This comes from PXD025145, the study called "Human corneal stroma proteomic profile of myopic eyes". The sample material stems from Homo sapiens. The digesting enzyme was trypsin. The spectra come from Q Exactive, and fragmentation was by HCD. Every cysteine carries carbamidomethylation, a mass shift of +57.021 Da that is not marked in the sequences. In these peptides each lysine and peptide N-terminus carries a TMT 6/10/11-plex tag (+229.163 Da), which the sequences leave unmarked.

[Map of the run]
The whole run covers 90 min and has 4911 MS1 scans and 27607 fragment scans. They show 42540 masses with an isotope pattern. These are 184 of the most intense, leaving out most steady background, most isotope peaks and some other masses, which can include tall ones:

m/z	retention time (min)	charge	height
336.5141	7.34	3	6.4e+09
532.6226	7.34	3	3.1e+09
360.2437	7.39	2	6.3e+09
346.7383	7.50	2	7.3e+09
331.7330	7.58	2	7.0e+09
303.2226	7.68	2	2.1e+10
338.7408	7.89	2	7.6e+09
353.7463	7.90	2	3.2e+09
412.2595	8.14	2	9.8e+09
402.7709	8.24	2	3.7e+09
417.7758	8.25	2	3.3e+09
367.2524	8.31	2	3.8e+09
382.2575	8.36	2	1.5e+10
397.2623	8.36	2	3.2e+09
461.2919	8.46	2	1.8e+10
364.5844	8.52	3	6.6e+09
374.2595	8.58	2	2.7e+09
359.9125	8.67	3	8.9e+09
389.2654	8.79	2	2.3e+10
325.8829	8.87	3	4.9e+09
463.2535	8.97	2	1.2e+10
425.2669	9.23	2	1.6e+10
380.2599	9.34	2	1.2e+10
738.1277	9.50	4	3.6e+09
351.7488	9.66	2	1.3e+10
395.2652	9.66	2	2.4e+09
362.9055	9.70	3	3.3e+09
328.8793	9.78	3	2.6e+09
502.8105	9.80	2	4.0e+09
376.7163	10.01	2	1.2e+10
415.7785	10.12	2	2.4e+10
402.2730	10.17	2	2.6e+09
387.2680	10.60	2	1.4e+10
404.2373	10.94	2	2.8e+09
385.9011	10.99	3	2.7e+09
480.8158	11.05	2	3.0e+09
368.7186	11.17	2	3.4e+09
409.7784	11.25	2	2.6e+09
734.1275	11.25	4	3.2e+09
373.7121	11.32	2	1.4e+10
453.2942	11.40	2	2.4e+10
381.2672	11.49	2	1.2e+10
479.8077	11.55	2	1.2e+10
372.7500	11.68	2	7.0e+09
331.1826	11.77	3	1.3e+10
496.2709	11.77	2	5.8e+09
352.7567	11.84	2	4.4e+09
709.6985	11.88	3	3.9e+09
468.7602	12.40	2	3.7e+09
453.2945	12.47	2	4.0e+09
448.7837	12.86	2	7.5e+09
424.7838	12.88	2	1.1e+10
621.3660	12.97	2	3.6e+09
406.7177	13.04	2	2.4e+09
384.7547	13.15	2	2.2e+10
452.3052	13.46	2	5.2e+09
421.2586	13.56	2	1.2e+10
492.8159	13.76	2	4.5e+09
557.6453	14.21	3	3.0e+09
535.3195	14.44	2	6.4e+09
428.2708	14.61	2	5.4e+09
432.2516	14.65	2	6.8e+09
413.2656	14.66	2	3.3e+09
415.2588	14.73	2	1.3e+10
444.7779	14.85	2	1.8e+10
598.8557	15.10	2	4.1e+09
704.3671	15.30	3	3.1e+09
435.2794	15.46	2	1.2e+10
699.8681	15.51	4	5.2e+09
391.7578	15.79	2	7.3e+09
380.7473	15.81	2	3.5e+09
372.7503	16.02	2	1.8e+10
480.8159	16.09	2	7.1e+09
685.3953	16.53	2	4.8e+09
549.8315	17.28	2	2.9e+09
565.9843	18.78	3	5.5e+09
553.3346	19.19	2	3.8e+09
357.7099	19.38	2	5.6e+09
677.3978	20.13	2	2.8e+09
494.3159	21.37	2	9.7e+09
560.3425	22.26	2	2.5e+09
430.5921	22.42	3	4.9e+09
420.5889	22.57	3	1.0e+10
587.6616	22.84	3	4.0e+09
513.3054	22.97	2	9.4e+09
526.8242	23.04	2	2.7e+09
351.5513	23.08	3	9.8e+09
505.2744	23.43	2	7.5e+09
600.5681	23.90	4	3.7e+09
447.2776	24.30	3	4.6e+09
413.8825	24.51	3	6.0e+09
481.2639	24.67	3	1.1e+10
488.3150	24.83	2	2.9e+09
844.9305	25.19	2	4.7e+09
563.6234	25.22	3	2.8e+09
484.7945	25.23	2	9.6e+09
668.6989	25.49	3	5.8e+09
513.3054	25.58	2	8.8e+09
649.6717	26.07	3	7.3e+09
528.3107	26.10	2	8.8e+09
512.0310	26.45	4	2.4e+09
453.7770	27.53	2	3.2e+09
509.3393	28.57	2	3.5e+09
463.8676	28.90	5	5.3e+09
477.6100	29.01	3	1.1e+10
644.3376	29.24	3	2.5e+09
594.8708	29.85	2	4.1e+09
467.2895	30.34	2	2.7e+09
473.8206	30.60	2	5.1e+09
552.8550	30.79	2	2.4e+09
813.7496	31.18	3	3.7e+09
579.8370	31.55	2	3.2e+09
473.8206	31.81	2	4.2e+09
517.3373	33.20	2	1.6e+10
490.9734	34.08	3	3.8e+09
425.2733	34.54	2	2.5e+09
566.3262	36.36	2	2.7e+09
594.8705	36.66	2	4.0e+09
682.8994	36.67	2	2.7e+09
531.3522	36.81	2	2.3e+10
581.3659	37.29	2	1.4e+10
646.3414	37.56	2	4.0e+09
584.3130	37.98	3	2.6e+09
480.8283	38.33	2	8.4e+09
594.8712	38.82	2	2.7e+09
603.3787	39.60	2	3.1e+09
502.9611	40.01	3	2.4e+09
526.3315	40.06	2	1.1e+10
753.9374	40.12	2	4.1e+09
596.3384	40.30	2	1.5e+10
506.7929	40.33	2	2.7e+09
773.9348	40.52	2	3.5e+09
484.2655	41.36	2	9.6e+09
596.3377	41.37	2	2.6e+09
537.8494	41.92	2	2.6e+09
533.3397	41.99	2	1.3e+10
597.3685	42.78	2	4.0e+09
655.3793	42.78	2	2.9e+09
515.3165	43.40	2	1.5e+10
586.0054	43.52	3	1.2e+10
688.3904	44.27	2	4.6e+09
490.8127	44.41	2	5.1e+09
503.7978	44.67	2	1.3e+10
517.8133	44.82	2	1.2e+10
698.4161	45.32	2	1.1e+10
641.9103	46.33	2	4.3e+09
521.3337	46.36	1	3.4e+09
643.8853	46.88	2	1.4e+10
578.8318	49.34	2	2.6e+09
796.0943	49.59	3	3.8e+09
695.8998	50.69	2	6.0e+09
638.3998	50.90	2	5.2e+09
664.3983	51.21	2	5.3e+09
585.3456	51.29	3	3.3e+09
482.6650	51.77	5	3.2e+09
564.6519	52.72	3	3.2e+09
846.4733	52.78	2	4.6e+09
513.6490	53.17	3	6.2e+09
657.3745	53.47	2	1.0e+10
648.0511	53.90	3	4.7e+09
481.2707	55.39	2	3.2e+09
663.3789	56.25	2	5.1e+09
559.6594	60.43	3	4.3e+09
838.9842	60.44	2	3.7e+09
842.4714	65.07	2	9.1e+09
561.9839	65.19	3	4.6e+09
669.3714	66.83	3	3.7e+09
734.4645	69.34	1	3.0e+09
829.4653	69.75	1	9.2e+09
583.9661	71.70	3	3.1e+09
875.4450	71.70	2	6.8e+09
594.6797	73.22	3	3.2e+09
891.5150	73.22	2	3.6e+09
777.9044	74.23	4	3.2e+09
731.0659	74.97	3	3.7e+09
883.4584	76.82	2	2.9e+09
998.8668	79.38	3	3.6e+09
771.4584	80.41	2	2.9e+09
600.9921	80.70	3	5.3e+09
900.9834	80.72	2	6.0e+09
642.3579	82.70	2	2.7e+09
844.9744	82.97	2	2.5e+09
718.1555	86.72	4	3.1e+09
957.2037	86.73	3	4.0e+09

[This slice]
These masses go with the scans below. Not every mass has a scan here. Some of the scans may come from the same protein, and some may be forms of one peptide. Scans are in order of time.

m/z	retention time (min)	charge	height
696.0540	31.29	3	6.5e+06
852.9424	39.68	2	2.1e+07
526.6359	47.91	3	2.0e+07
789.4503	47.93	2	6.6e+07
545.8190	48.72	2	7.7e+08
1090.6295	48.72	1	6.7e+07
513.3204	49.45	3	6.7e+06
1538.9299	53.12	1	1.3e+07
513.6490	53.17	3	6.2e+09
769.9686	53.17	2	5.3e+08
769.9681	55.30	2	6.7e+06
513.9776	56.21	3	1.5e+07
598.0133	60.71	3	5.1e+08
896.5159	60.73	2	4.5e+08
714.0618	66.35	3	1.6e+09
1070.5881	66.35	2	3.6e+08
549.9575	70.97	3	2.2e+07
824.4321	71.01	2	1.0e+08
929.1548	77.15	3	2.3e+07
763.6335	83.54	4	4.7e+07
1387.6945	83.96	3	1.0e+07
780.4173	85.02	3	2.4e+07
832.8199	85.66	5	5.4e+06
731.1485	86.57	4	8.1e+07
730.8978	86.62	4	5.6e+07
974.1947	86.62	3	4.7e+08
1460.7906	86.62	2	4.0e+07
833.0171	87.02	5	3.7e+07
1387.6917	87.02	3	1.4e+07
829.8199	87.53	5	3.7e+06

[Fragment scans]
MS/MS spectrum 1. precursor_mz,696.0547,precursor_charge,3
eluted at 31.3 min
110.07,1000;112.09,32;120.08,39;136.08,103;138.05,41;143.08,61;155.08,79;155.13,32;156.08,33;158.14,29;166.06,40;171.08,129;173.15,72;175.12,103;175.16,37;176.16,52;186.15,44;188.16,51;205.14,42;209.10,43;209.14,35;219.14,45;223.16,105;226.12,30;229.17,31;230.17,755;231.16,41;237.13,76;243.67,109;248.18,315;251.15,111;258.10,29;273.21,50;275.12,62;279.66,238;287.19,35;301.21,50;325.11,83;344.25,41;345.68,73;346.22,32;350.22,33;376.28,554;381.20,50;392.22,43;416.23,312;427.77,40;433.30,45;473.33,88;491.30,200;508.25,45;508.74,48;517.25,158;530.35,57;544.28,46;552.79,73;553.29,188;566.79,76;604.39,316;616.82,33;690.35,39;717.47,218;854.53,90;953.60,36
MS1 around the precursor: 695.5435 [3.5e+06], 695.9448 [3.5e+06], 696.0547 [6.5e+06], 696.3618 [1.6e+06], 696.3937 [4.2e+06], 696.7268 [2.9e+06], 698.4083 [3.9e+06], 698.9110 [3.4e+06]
Explained peaks:
mz,ion
376.28,y1 +K
491.30,y2 +D
604.39,y3 +I
717.47,y4 +L
854.53,y5 +H
427.77,y5^2
953.60,y6 +V
301.21,b1 +A
416.23,b2 +D
553.29,b3 +H
690.35,b4 +H
345.68,b4^2
381.20,b5^2 +A
517.25,b8^2 +TNG
566.79,b9^2 +V
508.25,b8-18^2
508.74,b8-17^2
273.21,a1
209.10,HA internal
209.14,VH-28 internal
223.16,HL-28 internal
237.13,VH internal
251.15,HL internal
275.12,HH internal
350.22,VHL internal
110.07,imm H
230.17,intact tag
Match: ADHHATNGVVHLIDK at M+1
Match confidence: 0.50
Other candidates: ADHHATN(deam)GVVHLIDK (0.15); something unlisted (0.35)
The extra dalton could be deamidation or an isotope peak.

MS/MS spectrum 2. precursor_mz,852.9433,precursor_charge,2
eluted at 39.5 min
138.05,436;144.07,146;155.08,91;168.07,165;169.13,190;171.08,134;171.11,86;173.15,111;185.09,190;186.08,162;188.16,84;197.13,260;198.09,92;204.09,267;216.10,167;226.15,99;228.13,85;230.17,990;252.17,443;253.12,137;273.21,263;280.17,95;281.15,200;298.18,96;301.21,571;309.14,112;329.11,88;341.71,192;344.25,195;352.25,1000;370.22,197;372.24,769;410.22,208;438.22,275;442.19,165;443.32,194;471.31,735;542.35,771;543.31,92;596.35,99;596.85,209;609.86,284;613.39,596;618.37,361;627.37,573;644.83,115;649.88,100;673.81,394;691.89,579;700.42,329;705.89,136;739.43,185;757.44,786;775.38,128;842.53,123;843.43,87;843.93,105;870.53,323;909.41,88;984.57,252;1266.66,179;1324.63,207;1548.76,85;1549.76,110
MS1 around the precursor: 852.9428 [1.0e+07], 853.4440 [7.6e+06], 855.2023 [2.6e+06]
Explained peaks:
mz,ion
301.21,b1 +A
372.24,b2 +A
471.31,b3 +V
542.35,b4 +A
613.39,b5 +A
700.42,b6 +S
757.44,b7 +G
870.53,b8 +L
984.57,b9 +N
739.43,b7-18
273.21,a1
344.25,a2
443.32,a3
842.53,a8
843.93,precursor-18^2
198.09,ASG-18 internal
216.10,ASG internal
230.17,intact tag
Match: AAVAASGLNTMLEGNG
Match confidence: 0.99

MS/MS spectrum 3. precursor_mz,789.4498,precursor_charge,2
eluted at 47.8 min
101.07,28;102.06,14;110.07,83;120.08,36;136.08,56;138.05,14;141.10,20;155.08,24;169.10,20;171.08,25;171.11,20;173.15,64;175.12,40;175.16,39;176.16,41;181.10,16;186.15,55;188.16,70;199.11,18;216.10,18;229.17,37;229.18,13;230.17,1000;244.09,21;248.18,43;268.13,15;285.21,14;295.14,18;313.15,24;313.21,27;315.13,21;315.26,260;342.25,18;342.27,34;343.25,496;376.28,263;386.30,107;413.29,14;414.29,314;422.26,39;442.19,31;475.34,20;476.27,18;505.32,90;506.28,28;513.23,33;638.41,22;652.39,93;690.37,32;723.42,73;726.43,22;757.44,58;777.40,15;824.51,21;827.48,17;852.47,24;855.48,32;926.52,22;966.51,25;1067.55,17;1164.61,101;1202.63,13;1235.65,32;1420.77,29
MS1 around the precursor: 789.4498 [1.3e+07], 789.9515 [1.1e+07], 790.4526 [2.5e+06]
Explained peaks:
mz,ion
376.28,y1 +K
505.32,y2 +E
652.39,y3 +F
723.42,y4 +A
852.47,y5 +E
966.51,y6 +N
1067.55,y7 +T
1164.61,y8 +P
1235.65,y9 +A
343.25,b1 +L
414.29,b2 +A
726.43,b5 +PTN
855.48,b6 +E
926.52,b7 +A
1202.63,b9 +FE
315.26,a1
386.30,a2
827.48,a6
141.10,AP-28 internal
169.10,AP internal
171.11,PT-28 internal
181.10,PT-18 internal
199.11,PT internal
216.10,TN internal
244.09,NE internal
295.14,PTN-18 internal
313.15,PTN internal
315.13,NEA internal
442.19,PTNE internal
513.23,PTNEA internal
102.06,imm E
120.08,imm F
230.17,intact tag
Match: LAPTNEAFEK
Match confidence: 0.99

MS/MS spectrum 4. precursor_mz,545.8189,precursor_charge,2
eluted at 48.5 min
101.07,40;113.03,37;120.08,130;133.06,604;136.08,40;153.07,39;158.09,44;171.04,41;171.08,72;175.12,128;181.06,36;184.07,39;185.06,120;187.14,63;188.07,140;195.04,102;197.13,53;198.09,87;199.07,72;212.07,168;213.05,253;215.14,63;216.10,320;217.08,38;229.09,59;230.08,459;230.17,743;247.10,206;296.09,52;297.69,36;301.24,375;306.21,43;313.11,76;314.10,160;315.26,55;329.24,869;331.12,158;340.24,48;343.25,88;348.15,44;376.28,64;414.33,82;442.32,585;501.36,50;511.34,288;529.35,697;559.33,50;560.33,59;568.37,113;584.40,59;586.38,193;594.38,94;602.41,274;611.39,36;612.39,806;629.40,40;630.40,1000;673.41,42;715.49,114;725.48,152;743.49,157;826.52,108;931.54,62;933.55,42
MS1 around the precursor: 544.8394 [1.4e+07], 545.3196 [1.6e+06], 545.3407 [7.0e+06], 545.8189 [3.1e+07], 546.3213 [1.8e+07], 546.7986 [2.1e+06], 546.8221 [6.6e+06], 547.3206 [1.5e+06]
Explained peaks:
mz,ion
133.06,y1 +N
247.10,y2 +N
348.15,y3 +T
329.24,b1 +V
442.32,b2 +I
529.35,b3 +S
630.40,b4 +T
743.49,b5 +I
229.09,y2-18
230.08,y2-17
331.12,y3-17
511.34,b3-18
612.39,b4-18
725.48,b5-18
826.52,b6-18
301.24,a1
414.33,a2
501.36,a3
602.41,a4
715.49,a5
187.14,TI-28 internal
197.13,TI-18 internal
198.09,TN-18 internal
215.14,TI internal
216.10,TN internal
230.17,intact tag
Match: VISTITNN
Match confidence: 0.99

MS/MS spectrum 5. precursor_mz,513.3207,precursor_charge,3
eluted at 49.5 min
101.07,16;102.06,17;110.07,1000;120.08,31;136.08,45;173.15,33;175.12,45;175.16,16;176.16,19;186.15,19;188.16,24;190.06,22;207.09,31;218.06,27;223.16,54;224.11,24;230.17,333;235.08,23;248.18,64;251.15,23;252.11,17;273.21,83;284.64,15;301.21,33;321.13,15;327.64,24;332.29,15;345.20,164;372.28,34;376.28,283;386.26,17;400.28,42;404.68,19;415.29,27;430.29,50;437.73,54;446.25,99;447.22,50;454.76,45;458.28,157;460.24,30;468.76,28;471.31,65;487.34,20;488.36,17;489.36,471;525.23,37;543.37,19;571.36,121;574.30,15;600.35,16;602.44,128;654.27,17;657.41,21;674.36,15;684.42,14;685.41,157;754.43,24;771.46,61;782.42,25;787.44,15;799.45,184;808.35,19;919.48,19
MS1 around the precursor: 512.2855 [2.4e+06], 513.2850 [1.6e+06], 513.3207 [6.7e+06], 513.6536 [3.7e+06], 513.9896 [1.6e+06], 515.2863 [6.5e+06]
Explained peaks:
mz,ion
376.28,y1 +K
489.36,y2 +L
602.44,y3 +I
345.20,b1 +D
458.28,b2 +L
571.36,b3 +L
685.41,b4 +N
799.45,b5 +N
468.76,b6^2 +H
782.42,b5-17
919.48,b6-17
460.24,b6-17^2
430.29,a2
543.37,a3
657.41,a4
771.46,a5
223.16,HI-28 internal
224.11,NH-28 internal
251.15,HI internal
252.11,NH internal
110.07,imm H
230.17,intact tag
Match: DLLNNHILK
Match confidence: 0.99

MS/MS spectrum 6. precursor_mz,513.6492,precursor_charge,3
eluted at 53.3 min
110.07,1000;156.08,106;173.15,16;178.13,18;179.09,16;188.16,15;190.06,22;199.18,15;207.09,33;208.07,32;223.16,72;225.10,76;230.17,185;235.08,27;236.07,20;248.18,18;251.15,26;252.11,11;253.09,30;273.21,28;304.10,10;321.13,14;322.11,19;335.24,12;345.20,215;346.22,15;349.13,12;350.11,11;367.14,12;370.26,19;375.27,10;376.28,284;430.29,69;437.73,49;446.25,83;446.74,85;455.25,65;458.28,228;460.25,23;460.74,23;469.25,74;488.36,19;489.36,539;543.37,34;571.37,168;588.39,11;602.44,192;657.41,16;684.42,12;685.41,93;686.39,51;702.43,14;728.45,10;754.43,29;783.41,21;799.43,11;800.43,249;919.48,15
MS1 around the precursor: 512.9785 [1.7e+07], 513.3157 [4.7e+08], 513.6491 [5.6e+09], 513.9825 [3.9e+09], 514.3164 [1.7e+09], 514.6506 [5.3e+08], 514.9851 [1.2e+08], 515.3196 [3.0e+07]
Relative to scan 5, the neutral mass is about 0.99 Da heavier. The peaks in common include that scan's b1, b2, b3, b4, y1, y2 and y3. Moved by the same mass, divided by the ion's charge: scan 5's b5 to 800.43, b6^2 to 469.25.
Explained peaks:
mz,ion
376.28,y1 +K
489.36,y2 +L
602.44,y3 +I
370.26,y4^2 +H
345.20,b1 +D
458.28,b2 +L
571.37,b3 +L
685.41,b4 +N
800.43,b5 +N(deam)
469.25,b6^2 +H
783.41,b5-17
919.48,b6-18
460.25,b6-18^2
460.74,b6-17^2
430.29,a2
543.37,a3
657.41,a4
223.16,HI-28 internal
225.10,N(deam)H-28 internal
251.15,HI internal
253.09,N(deam)H internal
367.14,NN(deam)H internal
110.07,imm H
230.17,intact tag
Match: DLLNN(deam)HILK
Match confidence: 0.70
Other candidates: DLLN(deam)NHILK (0.30)
These differ only in where the modification sits.

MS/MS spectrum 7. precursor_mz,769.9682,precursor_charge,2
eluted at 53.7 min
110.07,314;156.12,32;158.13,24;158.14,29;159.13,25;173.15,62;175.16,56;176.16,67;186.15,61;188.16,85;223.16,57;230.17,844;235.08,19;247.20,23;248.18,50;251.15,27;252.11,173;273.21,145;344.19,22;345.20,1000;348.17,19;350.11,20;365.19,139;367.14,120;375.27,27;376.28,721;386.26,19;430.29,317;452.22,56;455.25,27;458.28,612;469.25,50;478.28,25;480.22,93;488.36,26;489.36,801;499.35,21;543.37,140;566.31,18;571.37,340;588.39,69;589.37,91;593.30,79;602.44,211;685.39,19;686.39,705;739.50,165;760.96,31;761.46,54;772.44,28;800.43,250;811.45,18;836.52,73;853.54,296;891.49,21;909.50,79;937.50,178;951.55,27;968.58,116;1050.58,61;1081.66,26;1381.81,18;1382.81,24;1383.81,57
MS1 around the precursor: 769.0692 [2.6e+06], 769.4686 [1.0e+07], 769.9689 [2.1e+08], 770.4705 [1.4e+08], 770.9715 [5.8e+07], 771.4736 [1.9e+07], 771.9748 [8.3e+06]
Against scan 5, the neutral mass is about 0.98 Da heavier. Recurring here: that scan's b1, b2, b3, y1, y2 and y3. Moved by the same mass, divided by the ion's charge: scan 5's b4 to 686.39, b5 to 800.43, b6^2 to 469.25.
Explained peaks:
mz,ion
376.28,y1 +K
489.36,y2 +L
602.44,y3 +I
739.50,y4 +H
853.54,y5 +N
968.58,y6 +N(deam)
1081.66,y7 +L
345.20,b1 +D
458.28,b2 +L
571.37,b3 +L
686.39,b4 +N(deam)
800.43,b5 +N
937.50,b6 +H
469.25,b6^2
1050.58,b7 +I
836.52,y5-17
951.55,y6-17
430.29,a2
543.37,a3
772.44,a5
909.50,a6
760.96,precursor-18^2
761.46,precursor-17^2
223.16,HI-28 internal
251.15,HI internal
252.11,NH internal
365.19,NHI internal
367.14,N(deam)NH internal
478.28,NHIL internal
480.22,LN(deam)NH internal
110.07,imm H
230.17,intact tag
Match: DLLN(deam)NHILK
Match confidence: 0.99

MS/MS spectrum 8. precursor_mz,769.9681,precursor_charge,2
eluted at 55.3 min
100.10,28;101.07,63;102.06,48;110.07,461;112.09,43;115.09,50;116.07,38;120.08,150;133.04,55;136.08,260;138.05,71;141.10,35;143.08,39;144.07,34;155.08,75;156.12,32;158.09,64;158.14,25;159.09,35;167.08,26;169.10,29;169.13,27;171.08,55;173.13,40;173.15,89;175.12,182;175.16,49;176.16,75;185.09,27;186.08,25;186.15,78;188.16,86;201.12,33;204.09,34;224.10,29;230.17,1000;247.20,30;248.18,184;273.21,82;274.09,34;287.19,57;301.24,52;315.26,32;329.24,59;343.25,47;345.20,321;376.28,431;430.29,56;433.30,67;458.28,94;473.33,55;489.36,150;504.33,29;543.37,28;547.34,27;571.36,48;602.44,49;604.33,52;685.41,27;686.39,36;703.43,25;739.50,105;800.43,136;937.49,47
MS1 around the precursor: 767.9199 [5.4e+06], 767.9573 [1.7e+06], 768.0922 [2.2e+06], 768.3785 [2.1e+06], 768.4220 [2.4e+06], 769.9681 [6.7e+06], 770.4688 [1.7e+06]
Same precursor as scan 7, but 2 min later. A modification may sit on another residue here, which would move the fragments between the two sites. Shared peaks include scan 7's b2, b3, b5, b6, y1, y2, y3 and y4.
Explained peaks:
mz,ion
376.28,y1 +K
489.36,y2 +L
602.44,y3 +I
739.50,y4 +H
345.20,b1 +D
458.28,b2 +L
571.36,b3 +L
685.41,b4 +N
800.43,b5 +N(deam)
937.49,b6 +H
430.29,a2
543.37,a3
110.07,imm H
230.17,intact tag
Match: DLLNN(deam)HILK
Match confidence: 0.80
Other candidates: DLLN(deam)NHILK (0.15)
These differ only in where the modification sits.

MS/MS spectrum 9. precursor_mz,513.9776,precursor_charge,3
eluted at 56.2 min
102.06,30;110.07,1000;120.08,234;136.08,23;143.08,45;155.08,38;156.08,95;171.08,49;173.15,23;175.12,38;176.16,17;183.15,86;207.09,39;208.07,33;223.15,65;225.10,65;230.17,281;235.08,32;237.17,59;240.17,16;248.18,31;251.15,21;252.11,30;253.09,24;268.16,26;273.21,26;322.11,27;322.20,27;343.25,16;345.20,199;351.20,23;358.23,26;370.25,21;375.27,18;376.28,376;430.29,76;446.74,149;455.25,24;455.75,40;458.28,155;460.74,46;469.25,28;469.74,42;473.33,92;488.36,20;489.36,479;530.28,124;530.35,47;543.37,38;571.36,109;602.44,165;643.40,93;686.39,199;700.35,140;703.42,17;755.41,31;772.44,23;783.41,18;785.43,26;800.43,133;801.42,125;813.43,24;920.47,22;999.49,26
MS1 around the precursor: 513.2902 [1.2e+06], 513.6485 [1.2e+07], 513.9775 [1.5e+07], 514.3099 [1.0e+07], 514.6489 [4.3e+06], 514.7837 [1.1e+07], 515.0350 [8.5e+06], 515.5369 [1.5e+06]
Compared with scan 7, this peptide measures about 0.99 Da heavier. The peaks in common include that scan's b1, b2, b3, b4, y1, y2 and y3. Moved by the same mass, divided by the ion's charge: that scan's b5 to 801.42, b6^2 to 469.74.
Explained peaks:
mz,ion
376.28,y1 +K
489.36,y2 +L
602.44,y3 +I
370.25,y4^2 +H
345.20,b1 +D
458.28,b2 +L
571.36,b3 +L
686.39,b4 +N(deam)
801.42,b5 +N(deam)
469.74,b6^2 +H
783.41,b5-18
920.47,b6-18
460.74,b6-18^2
430.29,a2
543.37,a3
223.15,HI-28 internal
225.10,N(deam)H-28 internal
251.15,HI internal
253.09,N(deam)H internal
110.07,imm H
230.17,intact tag
Match: DLLN(deam)N(deam)HILK
Match confidence: 0.95

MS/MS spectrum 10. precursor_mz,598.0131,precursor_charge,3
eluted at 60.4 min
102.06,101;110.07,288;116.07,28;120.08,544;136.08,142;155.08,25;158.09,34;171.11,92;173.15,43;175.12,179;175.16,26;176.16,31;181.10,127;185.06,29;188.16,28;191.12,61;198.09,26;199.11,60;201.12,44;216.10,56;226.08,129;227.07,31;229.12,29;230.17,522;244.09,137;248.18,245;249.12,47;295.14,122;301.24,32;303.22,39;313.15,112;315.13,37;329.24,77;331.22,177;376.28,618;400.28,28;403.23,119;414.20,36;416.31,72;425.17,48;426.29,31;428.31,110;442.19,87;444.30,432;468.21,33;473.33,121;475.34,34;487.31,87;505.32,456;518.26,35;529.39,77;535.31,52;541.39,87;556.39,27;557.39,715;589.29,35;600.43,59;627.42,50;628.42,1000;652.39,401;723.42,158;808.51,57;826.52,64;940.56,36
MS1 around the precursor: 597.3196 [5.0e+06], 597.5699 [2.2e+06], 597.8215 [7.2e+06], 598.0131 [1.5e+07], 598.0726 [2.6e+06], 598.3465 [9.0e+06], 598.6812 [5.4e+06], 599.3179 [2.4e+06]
Against scan 3, the neutral mass is about 214.13 Da heavier. The peaks in common include scan 3's y1, y2, y3 and y4. Moved by the same mass: that scan's b1 to 557.39 (b3 here), b2 to 628.42 (b4 here), b5 to 940.56 (b7 here).
Explained peaks:
mz,ion
376.28,y1 +K
505.32,y2 +E
652.39,y3 +F
723.42,y4 +A
331.22,b1 +T
444.30,b2 +L
557.39,b3 +L
628.42,b4 +A
826.52,b6 +PT
940.56,b7 +N
487.31,y2-18
426.29,b2-18
808.51,b6-18
303.22,a1
416.31,a2
529.39,a3
600.43,a4
171.11,PT-28 internal
181.10,PT-18 internal
198.09,TN-18 internal
199.11,PT internal
216.10,TN internal
226.08,NE-18 internal
244.09,NE internal
295.14,PTN-18 internal
313.15,PTN internal
315.13,NEA internal
442.19,PTNE internal
102.06,imm E
120.08,imm F
230.17,intact tag
Match: TLLAPTNEAFEK
Match confidence: 0.99

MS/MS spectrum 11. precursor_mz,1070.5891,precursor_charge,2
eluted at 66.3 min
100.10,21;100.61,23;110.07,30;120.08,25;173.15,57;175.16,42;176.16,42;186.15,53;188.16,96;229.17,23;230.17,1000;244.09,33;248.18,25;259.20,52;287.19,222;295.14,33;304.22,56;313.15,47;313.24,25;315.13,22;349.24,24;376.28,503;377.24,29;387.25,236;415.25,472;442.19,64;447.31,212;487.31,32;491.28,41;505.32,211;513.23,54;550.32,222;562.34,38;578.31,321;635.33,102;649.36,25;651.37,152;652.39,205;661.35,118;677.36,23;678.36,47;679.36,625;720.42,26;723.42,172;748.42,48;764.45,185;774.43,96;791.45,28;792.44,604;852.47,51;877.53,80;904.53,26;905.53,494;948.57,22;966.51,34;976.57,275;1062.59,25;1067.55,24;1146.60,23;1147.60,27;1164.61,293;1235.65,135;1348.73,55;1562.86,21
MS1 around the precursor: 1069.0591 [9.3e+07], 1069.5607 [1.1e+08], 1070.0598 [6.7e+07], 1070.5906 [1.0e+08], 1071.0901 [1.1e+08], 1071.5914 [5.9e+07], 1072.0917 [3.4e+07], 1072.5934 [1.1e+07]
Relative to scan 10, this peptide measures about 348.15 Da heavier. Shared peaks include scan 10's y1, y2, y3 and y4. Shifted by that mass: scan 10's b1 to 679.36 (b4 here), b2 to 792.44 (b5 here), b3 to 905.53 (b6 here), b4 to 976.57 (b7 here).
Explained peaks:
mz,ion
376.28,y1 +K
505.32,y2 +E
652.39,y3 +F
723.42,y4 +A
852.47,y5 +E
966.51,y6 +N
1067.55,y7 +T
1164.61,y8 +P
1235.65,y9 +A
1348.73,y10 +L
1562.86,y12 +TL
287.19,b1 +G
415.25,b2 +Q
578.31,b3 +Y
679.36,b4 +T
792.44,b5 +L
905.53,b6 +L
976.57,b7 +A
487.31,y2-18
1146.60,y8-18
661.35,b4-18
774.43,b5-18
259.20,a1
387.25,a2
550.32,a3
651.37,a4
764.45,a5
877.53,a6
948.57,a7
244.09,NE internal
295.14,PTN-18 internal
313.15,PTN internal
315.13,NEA internal
442.19,PTNE internal
513.23,PTNEA internal
120.08,imm F
230.17,intact tag
1147.60,y8-18 iso1
Match: GQYTLLAPTNEAFEK
Match confidence: 0.99

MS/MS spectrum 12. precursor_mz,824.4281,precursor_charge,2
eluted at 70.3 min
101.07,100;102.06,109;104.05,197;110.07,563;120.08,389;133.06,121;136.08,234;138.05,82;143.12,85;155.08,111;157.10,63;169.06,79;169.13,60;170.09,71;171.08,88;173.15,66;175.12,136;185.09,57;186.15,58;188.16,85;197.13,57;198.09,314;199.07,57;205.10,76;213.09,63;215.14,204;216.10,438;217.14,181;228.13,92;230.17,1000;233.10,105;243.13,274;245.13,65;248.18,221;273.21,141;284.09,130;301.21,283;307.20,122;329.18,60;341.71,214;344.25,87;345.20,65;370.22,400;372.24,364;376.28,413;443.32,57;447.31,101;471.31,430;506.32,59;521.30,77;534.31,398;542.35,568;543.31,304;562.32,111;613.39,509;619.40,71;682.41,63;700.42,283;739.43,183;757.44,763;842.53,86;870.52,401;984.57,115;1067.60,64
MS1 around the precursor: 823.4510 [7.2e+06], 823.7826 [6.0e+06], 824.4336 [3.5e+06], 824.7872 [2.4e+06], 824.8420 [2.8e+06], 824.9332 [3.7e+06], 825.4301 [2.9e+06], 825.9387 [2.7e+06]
Against scan 2, this peptide measures about 57.03 Da lighter. Shared peaks include scan 2's b2, b3, b4, b5, b6, b7, b8 and b9.
Explained peaks:
mz,ion
133.06,y1 +N
301.21,b1 +A
372.24,b2 +A
471.31,b3 +V
542.35,b4 +A
613.39,b5 +A
700.42,b6 +S
757.44,b7 +G
870.52,b8 +L
984.57,b9 +N
682.41,b6-18
739.43,b7-18
1067.60,b10-18
273.21,a1
344.25,a2
443.32,a3
842.53,a8
198.09,ASG-18 internal
216.10,ASG internal
329.18,LNT internal
102.06,imm E
104.05,imm M
230.17,intact tag
Match: AAVAASGLNTMLEGN
Match confidence: 0.99

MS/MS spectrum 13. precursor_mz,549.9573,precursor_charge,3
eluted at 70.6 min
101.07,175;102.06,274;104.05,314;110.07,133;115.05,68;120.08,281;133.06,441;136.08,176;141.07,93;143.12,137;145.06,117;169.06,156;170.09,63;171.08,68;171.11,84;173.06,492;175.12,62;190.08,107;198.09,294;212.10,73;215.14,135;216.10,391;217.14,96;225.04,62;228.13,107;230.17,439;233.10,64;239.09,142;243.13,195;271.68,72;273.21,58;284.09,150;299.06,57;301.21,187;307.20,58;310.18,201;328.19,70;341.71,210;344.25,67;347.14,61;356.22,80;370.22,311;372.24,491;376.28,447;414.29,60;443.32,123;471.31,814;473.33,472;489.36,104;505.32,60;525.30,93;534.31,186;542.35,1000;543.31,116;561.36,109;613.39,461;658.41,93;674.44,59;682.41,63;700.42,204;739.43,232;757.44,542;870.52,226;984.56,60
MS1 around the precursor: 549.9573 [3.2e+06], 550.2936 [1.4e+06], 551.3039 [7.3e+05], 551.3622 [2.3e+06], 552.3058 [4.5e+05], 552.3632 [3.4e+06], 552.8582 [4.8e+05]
The same neutral mass as scan 12, at another charge and at about the same time. Recurring here: that scan's b3, b4, b5, b6, b7, b8, b9 and y1.
Explained peaks:
mz,ion
133.06,y1 +N
190.08,y2 +G
301.21,b1 +A
372.24,b2 +A
471.31,b3 +V
542.35,b4 +A
613.39,b5 +A
700.42,b6 +S
757.44,b7 +G
870.52,b8 +L
984.56,b9 +N
115.05,y1-18
173.06,y2-17
682.41,b6-18
739.43,b7-18
273.21,a1
344.25,a2
443.32,a3
143.12,AV-28 internal
145.06,SG internal
171.11,AV internal
198.09,NT-18 internal
215.14,LE-28 internal
216.10,NT internal
228.13,LN internal
233.10,TM internal
243.13,LE internal
347.14,NTM internal
102.06,imm E
104.05,imm M
230.17,intact tag
Match: AAVAASGLNTMLEGN
Match confidence: 0.99

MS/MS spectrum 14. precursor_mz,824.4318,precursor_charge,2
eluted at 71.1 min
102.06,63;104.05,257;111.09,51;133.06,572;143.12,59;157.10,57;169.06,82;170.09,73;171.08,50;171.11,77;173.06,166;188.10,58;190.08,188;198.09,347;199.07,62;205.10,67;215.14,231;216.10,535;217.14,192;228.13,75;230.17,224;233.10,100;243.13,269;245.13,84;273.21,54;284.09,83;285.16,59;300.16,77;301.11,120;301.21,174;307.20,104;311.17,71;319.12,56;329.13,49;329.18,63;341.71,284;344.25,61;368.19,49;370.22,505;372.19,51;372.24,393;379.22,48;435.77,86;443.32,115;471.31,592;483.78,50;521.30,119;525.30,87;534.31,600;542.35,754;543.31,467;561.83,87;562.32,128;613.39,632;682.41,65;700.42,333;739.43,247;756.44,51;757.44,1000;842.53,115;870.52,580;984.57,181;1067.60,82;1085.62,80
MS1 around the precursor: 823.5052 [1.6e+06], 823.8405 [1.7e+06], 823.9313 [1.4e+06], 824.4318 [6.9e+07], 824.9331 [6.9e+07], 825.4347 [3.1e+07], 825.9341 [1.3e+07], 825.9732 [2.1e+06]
Same neutral mass as scan 13, in a different charge state. Recurring here: that scan's b4, b5, b6, b7, b8, b9, y1 and y2.
Explained peaks:
mz,ion
133.06,y1 +N
190.08,y2 +G
319.12,y3 +E
301.21,b1 +A
372.24,b2 +A
471.31,b3 +V
542.35,b4 +A
613.39,b5 +A
700.42,b6 +S
757.44,b7 +G
870.52,b8 +L
984.57,b9 +N
1085.62,b10 +T
173.06,y2-17
301.11,y3-18
682.41,b6-18
739.43,b7-18
1067.60,b10-18
273.21,a1
344.25,a2
443.32,a3
842.53,a8
143.12,AV-28 internal
171.11,AV internal
188.10,NT-28 internal
198.09,NT-18 internal
205.10,TM-28 internal
215.14,LE-28 internal
216.10,NT internal
217.14,ML-28 internal
228.13,LN internal
233.10,TM internal
243.13,LE internal
245.13,ML internal
285.16,GLN internal
300.16,LEG internal
311.17,LNT-18 internal
329.18,LNT internal
372.19,SGLN internal
102.06,imm E
104.05,imm M
230.17,intact tag
Match: AAVAASGLNTMLEGN
Match confidence: 0.99

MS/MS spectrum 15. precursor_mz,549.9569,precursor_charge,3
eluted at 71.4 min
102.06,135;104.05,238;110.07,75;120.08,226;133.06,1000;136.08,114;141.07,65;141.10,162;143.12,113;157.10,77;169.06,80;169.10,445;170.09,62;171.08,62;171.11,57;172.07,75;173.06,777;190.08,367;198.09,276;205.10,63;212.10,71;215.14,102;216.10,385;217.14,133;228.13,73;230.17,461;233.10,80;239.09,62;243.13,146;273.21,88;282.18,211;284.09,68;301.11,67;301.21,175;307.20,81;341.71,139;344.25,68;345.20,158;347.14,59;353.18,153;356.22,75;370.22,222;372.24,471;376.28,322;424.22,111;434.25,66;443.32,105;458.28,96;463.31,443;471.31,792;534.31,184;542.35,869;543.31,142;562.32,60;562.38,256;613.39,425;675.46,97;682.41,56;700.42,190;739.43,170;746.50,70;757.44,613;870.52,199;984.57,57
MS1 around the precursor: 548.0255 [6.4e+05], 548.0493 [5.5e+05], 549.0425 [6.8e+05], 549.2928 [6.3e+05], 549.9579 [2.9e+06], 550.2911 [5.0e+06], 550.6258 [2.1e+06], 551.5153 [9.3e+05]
The same neutral mass as scan 14, in a different charge state and at about the same time. Recurring here: that scan's b4, b5, b6, b7, b8, b9, y1 and y2.
Explained peaks:
mz,ion
133.06,y1 +N
190.08,y2 +G
301.21,b1 +A
372.24,b2 +A
471.31,b3 +V
542.35,b4 +A
613.39,b5 +A
700.42,b6 +S
757.44,b7 +G
870.52,b8 +L
984.57,b9 +N
172.07,y2-18
173.06,y2-17
301.11,y3-18
682.41,b6-18
739.43,b7-18
273.21,a1
344.25,a2
443.32,a3
143.12,AV-28 internal
171.11,AV internal
198.09,NT-18 internal
205.10,TM-28 internal
215.14,LE-28 internal
216.10,NT internal
228.13,LN internal
233.10,TM internal
243.13,LE internal
347.14,NTM internal
102.06,imm E
104.05,imm M
230.17,intact tag
Match: AAVAASGLNTMLEGN
Match confidence: 0.99

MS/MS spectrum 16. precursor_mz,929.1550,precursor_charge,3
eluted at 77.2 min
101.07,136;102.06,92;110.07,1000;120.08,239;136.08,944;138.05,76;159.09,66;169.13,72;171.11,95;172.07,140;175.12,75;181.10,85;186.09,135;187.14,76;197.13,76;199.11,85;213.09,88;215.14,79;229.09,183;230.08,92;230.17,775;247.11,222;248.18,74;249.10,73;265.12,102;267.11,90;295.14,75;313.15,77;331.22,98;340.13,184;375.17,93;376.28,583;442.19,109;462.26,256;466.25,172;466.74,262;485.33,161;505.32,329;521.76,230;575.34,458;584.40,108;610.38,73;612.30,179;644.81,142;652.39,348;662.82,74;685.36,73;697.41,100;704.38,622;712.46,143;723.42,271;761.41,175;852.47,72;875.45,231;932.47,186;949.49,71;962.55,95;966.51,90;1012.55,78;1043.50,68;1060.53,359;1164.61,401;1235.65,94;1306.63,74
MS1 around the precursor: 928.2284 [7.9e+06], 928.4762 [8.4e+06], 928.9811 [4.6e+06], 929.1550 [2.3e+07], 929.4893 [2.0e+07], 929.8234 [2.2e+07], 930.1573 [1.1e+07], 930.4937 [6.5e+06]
Compared with scan 11, this peptide measures about 645.28 Da heavier. The peaks in common include that scan's y1, y2, y3, y4, y5, y6, y8 and y9. Shifted by that mass: that scan's b1 to 932.47 (b7 here), b2 to 1060.53 (b8 here).
Explained peaks:
mz,ion
376.28,y1 +K
505.32,y2 +E
652.39,y3 +F
723.42,y4 +A
852.47,y5 +E
966.51,y6 +N
1164.61,y8 +PT
1235.65,y9 +A
331.22,b1 +T
462.26,b2 +M
575.34,b3 +L
704.38,b4 +E
761.41,b5 +G
875.45,b6 +N
932.47,b7 +G
1060.53,b8 +Q
1043.50,b8-17
1306.63,b10-18
171.11,PT-28 internal
172.07,GN internal
181.10,PT-18 internal
186.09,GQ internal
187.14,TL-28 internal
197.13,TL-18 internal
199.11,PT internal
215.14,TL internal
229.09,GNG internal
247.11,YT-18 internal
265.12,YT internal
295.14,PTN-18 internal
313.15,PTN internal
442.19,PTNE internal
101.07,imm Q
102.06,imm E
120.08,imm F
136.08,imm Y
230.17,intact tag
Match: TMLEGNGQYTLLAPTNEAFEK
Match confidence: 0.99

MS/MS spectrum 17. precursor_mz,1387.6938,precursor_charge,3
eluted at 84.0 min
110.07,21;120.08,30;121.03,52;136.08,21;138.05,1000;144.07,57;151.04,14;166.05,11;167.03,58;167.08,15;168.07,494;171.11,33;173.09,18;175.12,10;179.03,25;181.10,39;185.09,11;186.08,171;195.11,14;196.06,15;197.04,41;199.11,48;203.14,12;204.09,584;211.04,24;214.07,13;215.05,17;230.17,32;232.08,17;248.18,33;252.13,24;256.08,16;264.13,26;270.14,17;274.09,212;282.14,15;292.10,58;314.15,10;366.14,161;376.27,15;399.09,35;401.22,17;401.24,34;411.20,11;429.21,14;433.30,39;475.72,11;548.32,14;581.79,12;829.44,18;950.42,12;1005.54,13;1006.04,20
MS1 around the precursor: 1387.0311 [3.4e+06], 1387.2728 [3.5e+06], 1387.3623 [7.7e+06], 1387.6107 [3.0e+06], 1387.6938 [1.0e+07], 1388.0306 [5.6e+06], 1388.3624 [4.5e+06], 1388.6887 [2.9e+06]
Explained peaks:
mz,ion
376.27,y1 +K
433.30,y2 +G
548.32,y3 +N(deam)
950.42,b7
1005.54,y7-17
230.17,intact tag
Match: SAMCAEAIVAGLSVETLEGTTLEVGCSGDM(ox)LTIN(deam)GK at M+1
Match confidence: 0.55
Other candidates: SAMCAEAIVAGLSVETLEGTTLEVGCSGDM(ox)LTINGK at M+2 (0.05); something unlisted (0.40)
The extra dalton could be deamidation or an isotope peak.

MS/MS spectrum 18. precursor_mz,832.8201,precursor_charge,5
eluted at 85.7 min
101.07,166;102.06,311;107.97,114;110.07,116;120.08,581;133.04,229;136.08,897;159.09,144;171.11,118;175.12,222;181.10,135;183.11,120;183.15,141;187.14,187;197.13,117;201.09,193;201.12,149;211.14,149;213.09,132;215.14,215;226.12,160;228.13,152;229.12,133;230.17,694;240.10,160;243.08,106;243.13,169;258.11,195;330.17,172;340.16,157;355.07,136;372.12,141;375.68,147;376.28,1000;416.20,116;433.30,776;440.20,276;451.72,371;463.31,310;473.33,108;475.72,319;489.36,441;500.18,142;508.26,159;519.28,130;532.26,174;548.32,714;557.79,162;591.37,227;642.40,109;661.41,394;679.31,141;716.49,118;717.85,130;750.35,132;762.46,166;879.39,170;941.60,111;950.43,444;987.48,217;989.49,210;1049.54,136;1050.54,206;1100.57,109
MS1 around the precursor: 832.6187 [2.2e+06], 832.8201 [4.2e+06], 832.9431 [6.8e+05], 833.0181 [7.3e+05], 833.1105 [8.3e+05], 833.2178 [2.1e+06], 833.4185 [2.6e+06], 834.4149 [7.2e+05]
Explained peaks:
mz,ion
376.28,y1 +K
433.30,y2 +G
548.32,y3 +N(deam)
661.41,y4 +I
762.46,y5 +T
519.28,b3 +SAM
679.31,b4 +C
750.35,b5 +A
879.39,b6 +E
950.43,b7 +A
228.13,VAG internal
102.06,imm E
133.04,imm C(cam)
230.17,intact tag
Match: SAMCAEAIVAGLSVETLEGTTLEVGCSGDM(ox)LTIN(deam)GK
Match confidence: 0.90

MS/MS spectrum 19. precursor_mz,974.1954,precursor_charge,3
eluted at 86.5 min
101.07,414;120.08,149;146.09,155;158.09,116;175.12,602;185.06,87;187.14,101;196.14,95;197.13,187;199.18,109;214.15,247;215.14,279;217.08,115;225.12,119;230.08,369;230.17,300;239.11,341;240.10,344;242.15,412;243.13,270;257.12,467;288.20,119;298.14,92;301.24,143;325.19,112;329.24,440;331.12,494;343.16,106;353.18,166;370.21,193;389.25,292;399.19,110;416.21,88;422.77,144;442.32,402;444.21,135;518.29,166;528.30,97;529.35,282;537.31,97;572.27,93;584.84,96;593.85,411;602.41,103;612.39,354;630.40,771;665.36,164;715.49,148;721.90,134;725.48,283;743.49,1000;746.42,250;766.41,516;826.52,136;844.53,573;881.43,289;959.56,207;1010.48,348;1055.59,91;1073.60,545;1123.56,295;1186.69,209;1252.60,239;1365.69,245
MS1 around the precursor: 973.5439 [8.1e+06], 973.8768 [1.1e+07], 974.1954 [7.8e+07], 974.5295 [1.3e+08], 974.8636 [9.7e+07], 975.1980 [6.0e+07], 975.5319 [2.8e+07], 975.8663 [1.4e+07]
Compared with scan 4, the neutral mass is about 1829.94 Da heavier. The peaks in common include that scan's b1, b2, b3, b4 and b5.
Explained peaks:
mz,ion
175.12,y1 +R
288.20,y2 +L
389.25,y3 +T
518.29,y4 +E
665.36,y5 +F
766.41,y6 +T
881.43,y7 +D
1010.48,y8 +E
1123.56,y9 +I
1252.60,y10 +E
1365.69,y11 +I
329.24,b1 +V
442.32,b2 +I
529.35,b3 +S
630.40,b4 +T
743.49,b5 +I
844.53,b6 +T
959.56,b7 +N(deam)
1073.60,b8 +N
1186.69,b9 +I
158.09,y1-17
612.39,b4-18
725.48,b5-18
826.52,b6-18
1055.59,b8-18
301.24,a1
602.41,a4
715.49,a5
187.14,TI-28 internal
197.13,TI-18 internal
214.15,IQ-28 internal
215.14,TI internal
217.08,TN(deam) internal
225.12,IE-18 internal
230.08,N(deam)N internal
242.15,IQ internal
243.13,IE internal
257.12,QQ internal
331.12,TN(deam)N internal
343.16,N(deam)NI internal
370.21,IQQ internal
444.21,ITN(deam)N internal
101.07,imm Q
120.08,imm F
230.17,intact tag
Match: VISTITN(deam)NIQQIIEIEDTFETLR
Match confidence: 0.90
Other candidates: VISTITNN(deam)IQQIIEIEDTFETLR (0.05)
These differ only in where the modification sits.

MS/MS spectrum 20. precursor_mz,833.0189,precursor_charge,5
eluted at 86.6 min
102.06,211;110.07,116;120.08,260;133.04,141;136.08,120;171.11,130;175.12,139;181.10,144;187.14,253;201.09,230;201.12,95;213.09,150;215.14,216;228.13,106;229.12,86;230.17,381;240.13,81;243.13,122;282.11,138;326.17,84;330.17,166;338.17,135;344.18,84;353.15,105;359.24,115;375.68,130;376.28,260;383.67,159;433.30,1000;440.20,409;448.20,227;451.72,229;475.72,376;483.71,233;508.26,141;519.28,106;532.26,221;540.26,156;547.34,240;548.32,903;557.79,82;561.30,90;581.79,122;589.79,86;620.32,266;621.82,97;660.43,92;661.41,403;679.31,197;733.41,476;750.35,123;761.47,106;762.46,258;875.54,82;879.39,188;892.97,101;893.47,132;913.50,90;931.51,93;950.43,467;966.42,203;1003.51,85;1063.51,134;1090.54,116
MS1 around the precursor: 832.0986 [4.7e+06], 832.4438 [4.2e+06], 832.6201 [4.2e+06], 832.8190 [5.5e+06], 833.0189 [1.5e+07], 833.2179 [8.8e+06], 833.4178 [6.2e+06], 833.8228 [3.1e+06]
Explained peaks:
mz,ion
376.28,y1 +K
433.30,y2 +G
548.32,y3 +N(deam)
661.41,y4 +I
762.46,y5 +T
875.54,y6 +L
519.28,b3 +SAM
679.31,b4 +C
750.35,b5 +A
879.39,b6 +E
950.43,b7 +A
1063.51,b8 +I
228.13,VAG internal
326.17,ETL-18 internal
344.18,ETL internal
102.06,imm E
133.04,imm C(cam)
230.17,intact tag
Match: SAMCAEAIVAGLSVETLEGTTLEVGCSGDM(ox)LTIN(deam)GK at M+1
Match confidence: 0.90

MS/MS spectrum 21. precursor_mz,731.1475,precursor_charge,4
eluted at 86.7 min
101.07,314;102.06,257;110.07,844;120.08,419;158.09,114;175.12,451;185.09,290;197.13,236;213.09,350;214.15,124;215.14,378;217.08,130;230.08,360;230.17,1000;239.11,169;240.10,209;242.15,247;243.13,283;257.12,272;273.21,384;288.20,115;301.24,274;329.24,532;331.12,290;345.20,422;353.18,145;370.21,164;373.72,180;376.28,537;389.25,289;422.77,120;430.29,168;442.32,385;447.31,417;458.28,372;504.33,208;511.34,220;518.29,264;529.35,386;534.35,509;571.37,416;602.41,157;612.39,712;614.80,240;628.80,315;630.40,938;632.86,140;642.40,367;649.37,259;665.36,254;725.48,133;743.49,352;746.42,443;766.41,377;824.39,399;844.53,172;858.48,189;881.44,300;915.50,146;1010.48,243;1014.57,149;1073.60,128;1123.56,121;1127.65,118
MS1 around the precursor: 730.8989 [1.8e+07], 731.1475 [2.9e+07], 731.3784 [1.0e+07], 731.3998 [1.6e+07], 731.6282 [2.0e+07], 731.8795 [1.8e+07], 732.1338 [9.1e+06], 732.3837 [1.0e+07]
Explained peaks:
mz,ion
175.12,y1 +R
288.20,y2 +L
389.25,y3 +T
518.29,y4 +E
665.36,y5 +F
766.41,y6 +T
881.44,y7 +D
1010.48,y8 +E
1123.56,y9 +I
329.24,b1 +V
442.32,b2 +I
529.35,b3 +S
630.40,b4 +T
844.53,b6 +IT
1073.60,b8 +N(deam)N
158.09,y1-17
511.34,b3-18
612.39,b4-18
725.48,b5-18
301.24,a1
602.41,a4
331.12,TN(deam)N internal
370.21,IQQ internal
101.07,imm Q
102.06,imm E
120.08,imm F
230.17,intact tag
Match: VISTITN(deam)NIQQIIEIEDTFETLR at M+1
Match confidence: 0.80
Other candidates: something unlisted (0.20)

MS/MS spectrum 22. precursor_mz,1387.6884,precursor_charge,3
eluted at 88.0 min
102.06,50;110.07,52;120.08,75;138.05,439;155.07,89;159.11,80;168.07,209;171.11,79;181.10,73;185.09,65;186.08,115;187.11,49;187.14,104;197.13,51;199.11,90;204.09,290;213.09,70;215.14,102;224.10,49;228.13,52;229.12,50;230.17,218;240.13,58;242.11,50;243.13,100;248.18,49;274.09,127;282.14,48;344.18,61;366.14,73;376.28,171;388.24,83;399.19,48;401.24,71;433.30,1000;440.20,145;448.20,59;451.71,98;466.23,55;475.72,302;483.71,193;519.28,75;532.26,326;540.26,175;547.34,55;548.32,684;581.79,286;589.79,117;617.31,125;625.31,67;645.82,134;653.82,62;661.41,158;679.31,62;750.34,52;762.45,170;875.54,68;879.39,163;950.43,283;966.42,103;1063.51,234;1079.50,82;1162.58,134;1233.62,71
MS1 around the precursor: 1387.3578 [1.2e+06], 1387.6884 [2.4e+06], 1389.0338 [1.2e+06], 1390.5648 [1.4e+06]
Explained peaks:
mz,ion
376.28,y1 +K
433.30,y2 +G
548.32,y3 +N(deam)
661.41,y4 +I
762.45,y5 +T
875.54,y6 +L
388.24,b2 +SA
519.28,b3 +M
679.31,b4 +C
750.34,b5 +A
879.39,b6 +E
950.43,b7 +A
1063.51,b8 +I
1162.58,b9 +V
1233.62,b10 +A
228.13,VAG internal
344.18,ETL internal
102.06,imm E
230.17,intact tag
Match: SAMCAEAIVAGLSVETLEGTTLEVGCSGDM(ox)LTIN(deam)GK at M+1
Match confidence: 0.90

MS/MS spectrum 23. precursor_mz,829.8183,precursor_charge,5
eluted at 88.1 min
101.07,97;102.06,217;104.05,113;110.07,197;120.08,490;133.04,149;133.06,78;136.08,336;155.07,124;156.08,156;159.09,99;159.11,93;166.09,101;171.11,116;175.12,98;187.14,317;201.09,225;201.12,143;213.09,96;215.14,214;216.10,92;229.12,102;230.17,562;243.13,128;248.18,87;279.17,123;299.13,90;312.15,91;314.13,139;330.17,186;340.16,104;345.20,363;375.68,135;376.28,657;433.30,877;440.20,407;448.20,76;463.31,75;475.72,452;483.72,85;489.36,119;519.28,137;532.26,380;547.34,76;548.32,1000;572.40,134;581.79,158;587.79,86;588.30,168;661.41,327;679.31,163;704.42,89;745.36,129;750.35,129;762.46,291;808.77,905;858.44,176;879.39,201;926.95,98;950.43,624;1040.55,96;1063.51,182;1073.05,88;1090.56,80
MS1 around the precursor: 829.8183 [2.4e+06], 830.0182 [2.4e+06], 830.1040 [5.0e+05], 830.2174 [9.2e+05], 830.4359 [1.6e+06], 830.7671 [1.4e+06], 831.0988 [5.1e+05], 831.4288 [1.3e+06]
Explained peaks:
mz,ion
376.28,y1 +K
433.30,y2 +G
548.32,y3 +N(deam)
661.41,y4 +I
762.46,y5 +T
519.28,b3 +SAM
679.31,b4 +C
750.35,b5 +A
879.39,b6 +E
950.43,b7 +A
1063.51,b8 +I
102.06,imm E
104.05,imm M
133.04,imm C(cam)
230.17,intact tag
Match: SAMCAEAIVAGLSVETLEGTTLEVGCSGDMLTIN(deam)GK at M+1
Match confidence: 0.90

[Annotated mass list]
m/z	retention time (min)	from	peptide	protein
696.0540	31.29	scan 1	ADHHATNGVVHLIDK at M+1 (uncertain)	TGFBI, if the peptide is right
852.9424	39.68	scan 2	AAVAASGLNTMLEGNG	TGFBI
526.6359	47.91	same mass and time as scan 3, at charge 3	LAPTNEAFEK	TGFBI
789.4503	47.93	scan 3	LAPTNEAFEK	TGFBI
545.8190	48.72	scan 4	VISTITNN	TGFBI
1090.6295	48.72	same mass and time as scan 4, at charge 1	VISTITNN	TGFBI
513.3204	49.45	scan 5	DLLNNHILK	TGFBI
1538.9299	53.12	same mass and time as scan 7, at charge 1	DLLN(deam)NHILK	TGFBI
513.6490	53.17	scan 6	DLLNN(deam)HILK (site uncertain)	TGFBI
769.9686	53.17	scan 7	DLLN(deam)NHILK	TGFBI
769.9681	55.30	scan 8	DLLNN(deam)HILK (site uncertain)	TGFBI
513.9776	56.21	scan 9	DLLN(deam)N(deam)HILK	TGFBI
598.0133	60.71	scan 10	TLLAPTNEAFEK	TGFBI
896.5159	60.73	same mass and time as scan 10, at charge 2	TLLAPTNEAFEK	TGFBI
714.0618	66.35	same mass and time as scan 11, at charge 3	GQYTLLAPTNEAFEK	TGFBI
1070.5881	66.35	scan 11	GQYTLLAPTNEAFEK	TGFBI
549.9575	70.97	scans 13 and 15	AAVAASGLNTMLEGN	TGFBI
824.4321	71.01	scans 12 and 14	AAVAASGLNTMLEGN	TGFBI
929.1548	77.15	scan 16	TMLEGNGQYTLLAPTNEAFEK	TGFBI
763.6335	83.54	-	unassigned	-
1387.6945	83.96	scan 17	SAMCAEAIVAGLSVETLEGTTLEVGCSGDM(ox)LTIN(deam)GK at M+1 (uncertain)	TGFBI, if the peptide is right
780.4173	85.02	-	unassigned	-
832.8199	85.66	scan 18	SAMCAEAIVAGLSVETLEGTTLEVGCSGDM(ox)LTIN(deam)GK	TGFBI
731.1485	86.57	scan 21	VISTITN(deam)NIQQIIEIEDTFETLR at M+1 (uncertain)	TGFBI, if the peptide is right
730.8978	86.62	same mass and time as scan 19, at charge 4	VISTITN(deam)NIQQIIEIEDTFETLR (site uncertain)	TGFBI
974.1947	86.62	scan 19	VISTITN(deam)NIQQIIEIEDTFETLR (site uncertain)	TGFBI
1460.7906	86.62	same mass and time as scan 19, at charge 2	VISTITN(deam)NIQQIIEIEDTFETLR (site uncertain)	TGFBI
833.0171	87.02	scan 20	SAMCAEAIVAGLSVETLEGTTLEVGCSGDM(ox)LTIN(deam)GK at M+1	TGFBI
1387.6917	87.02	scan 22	SAMCAEAIVAGLSVETLEGTTLEVGCSGDM(ox)LTIN(deam)GK at M+1	TGFBI
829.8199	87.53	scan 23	SAMCAEAIVAGLSVETLEGTTLEVGCSGDMLTIN(deam)GK at M+1	TGFBI

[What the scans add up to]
- Scans 2, 3, 4, 5, 6, 7, 8, 9, 10, 11, 12, 13, 14, 15, 16, 18, 19, 20, 22 and 23: 10 peptides of Transforming growth factor-beta-induced protein ig-h3 (TGFBI, Q15582). These scans cover residues 235-287 and 305-349 of its 683 residues. Scans 1, 17 and 21 may belong here too.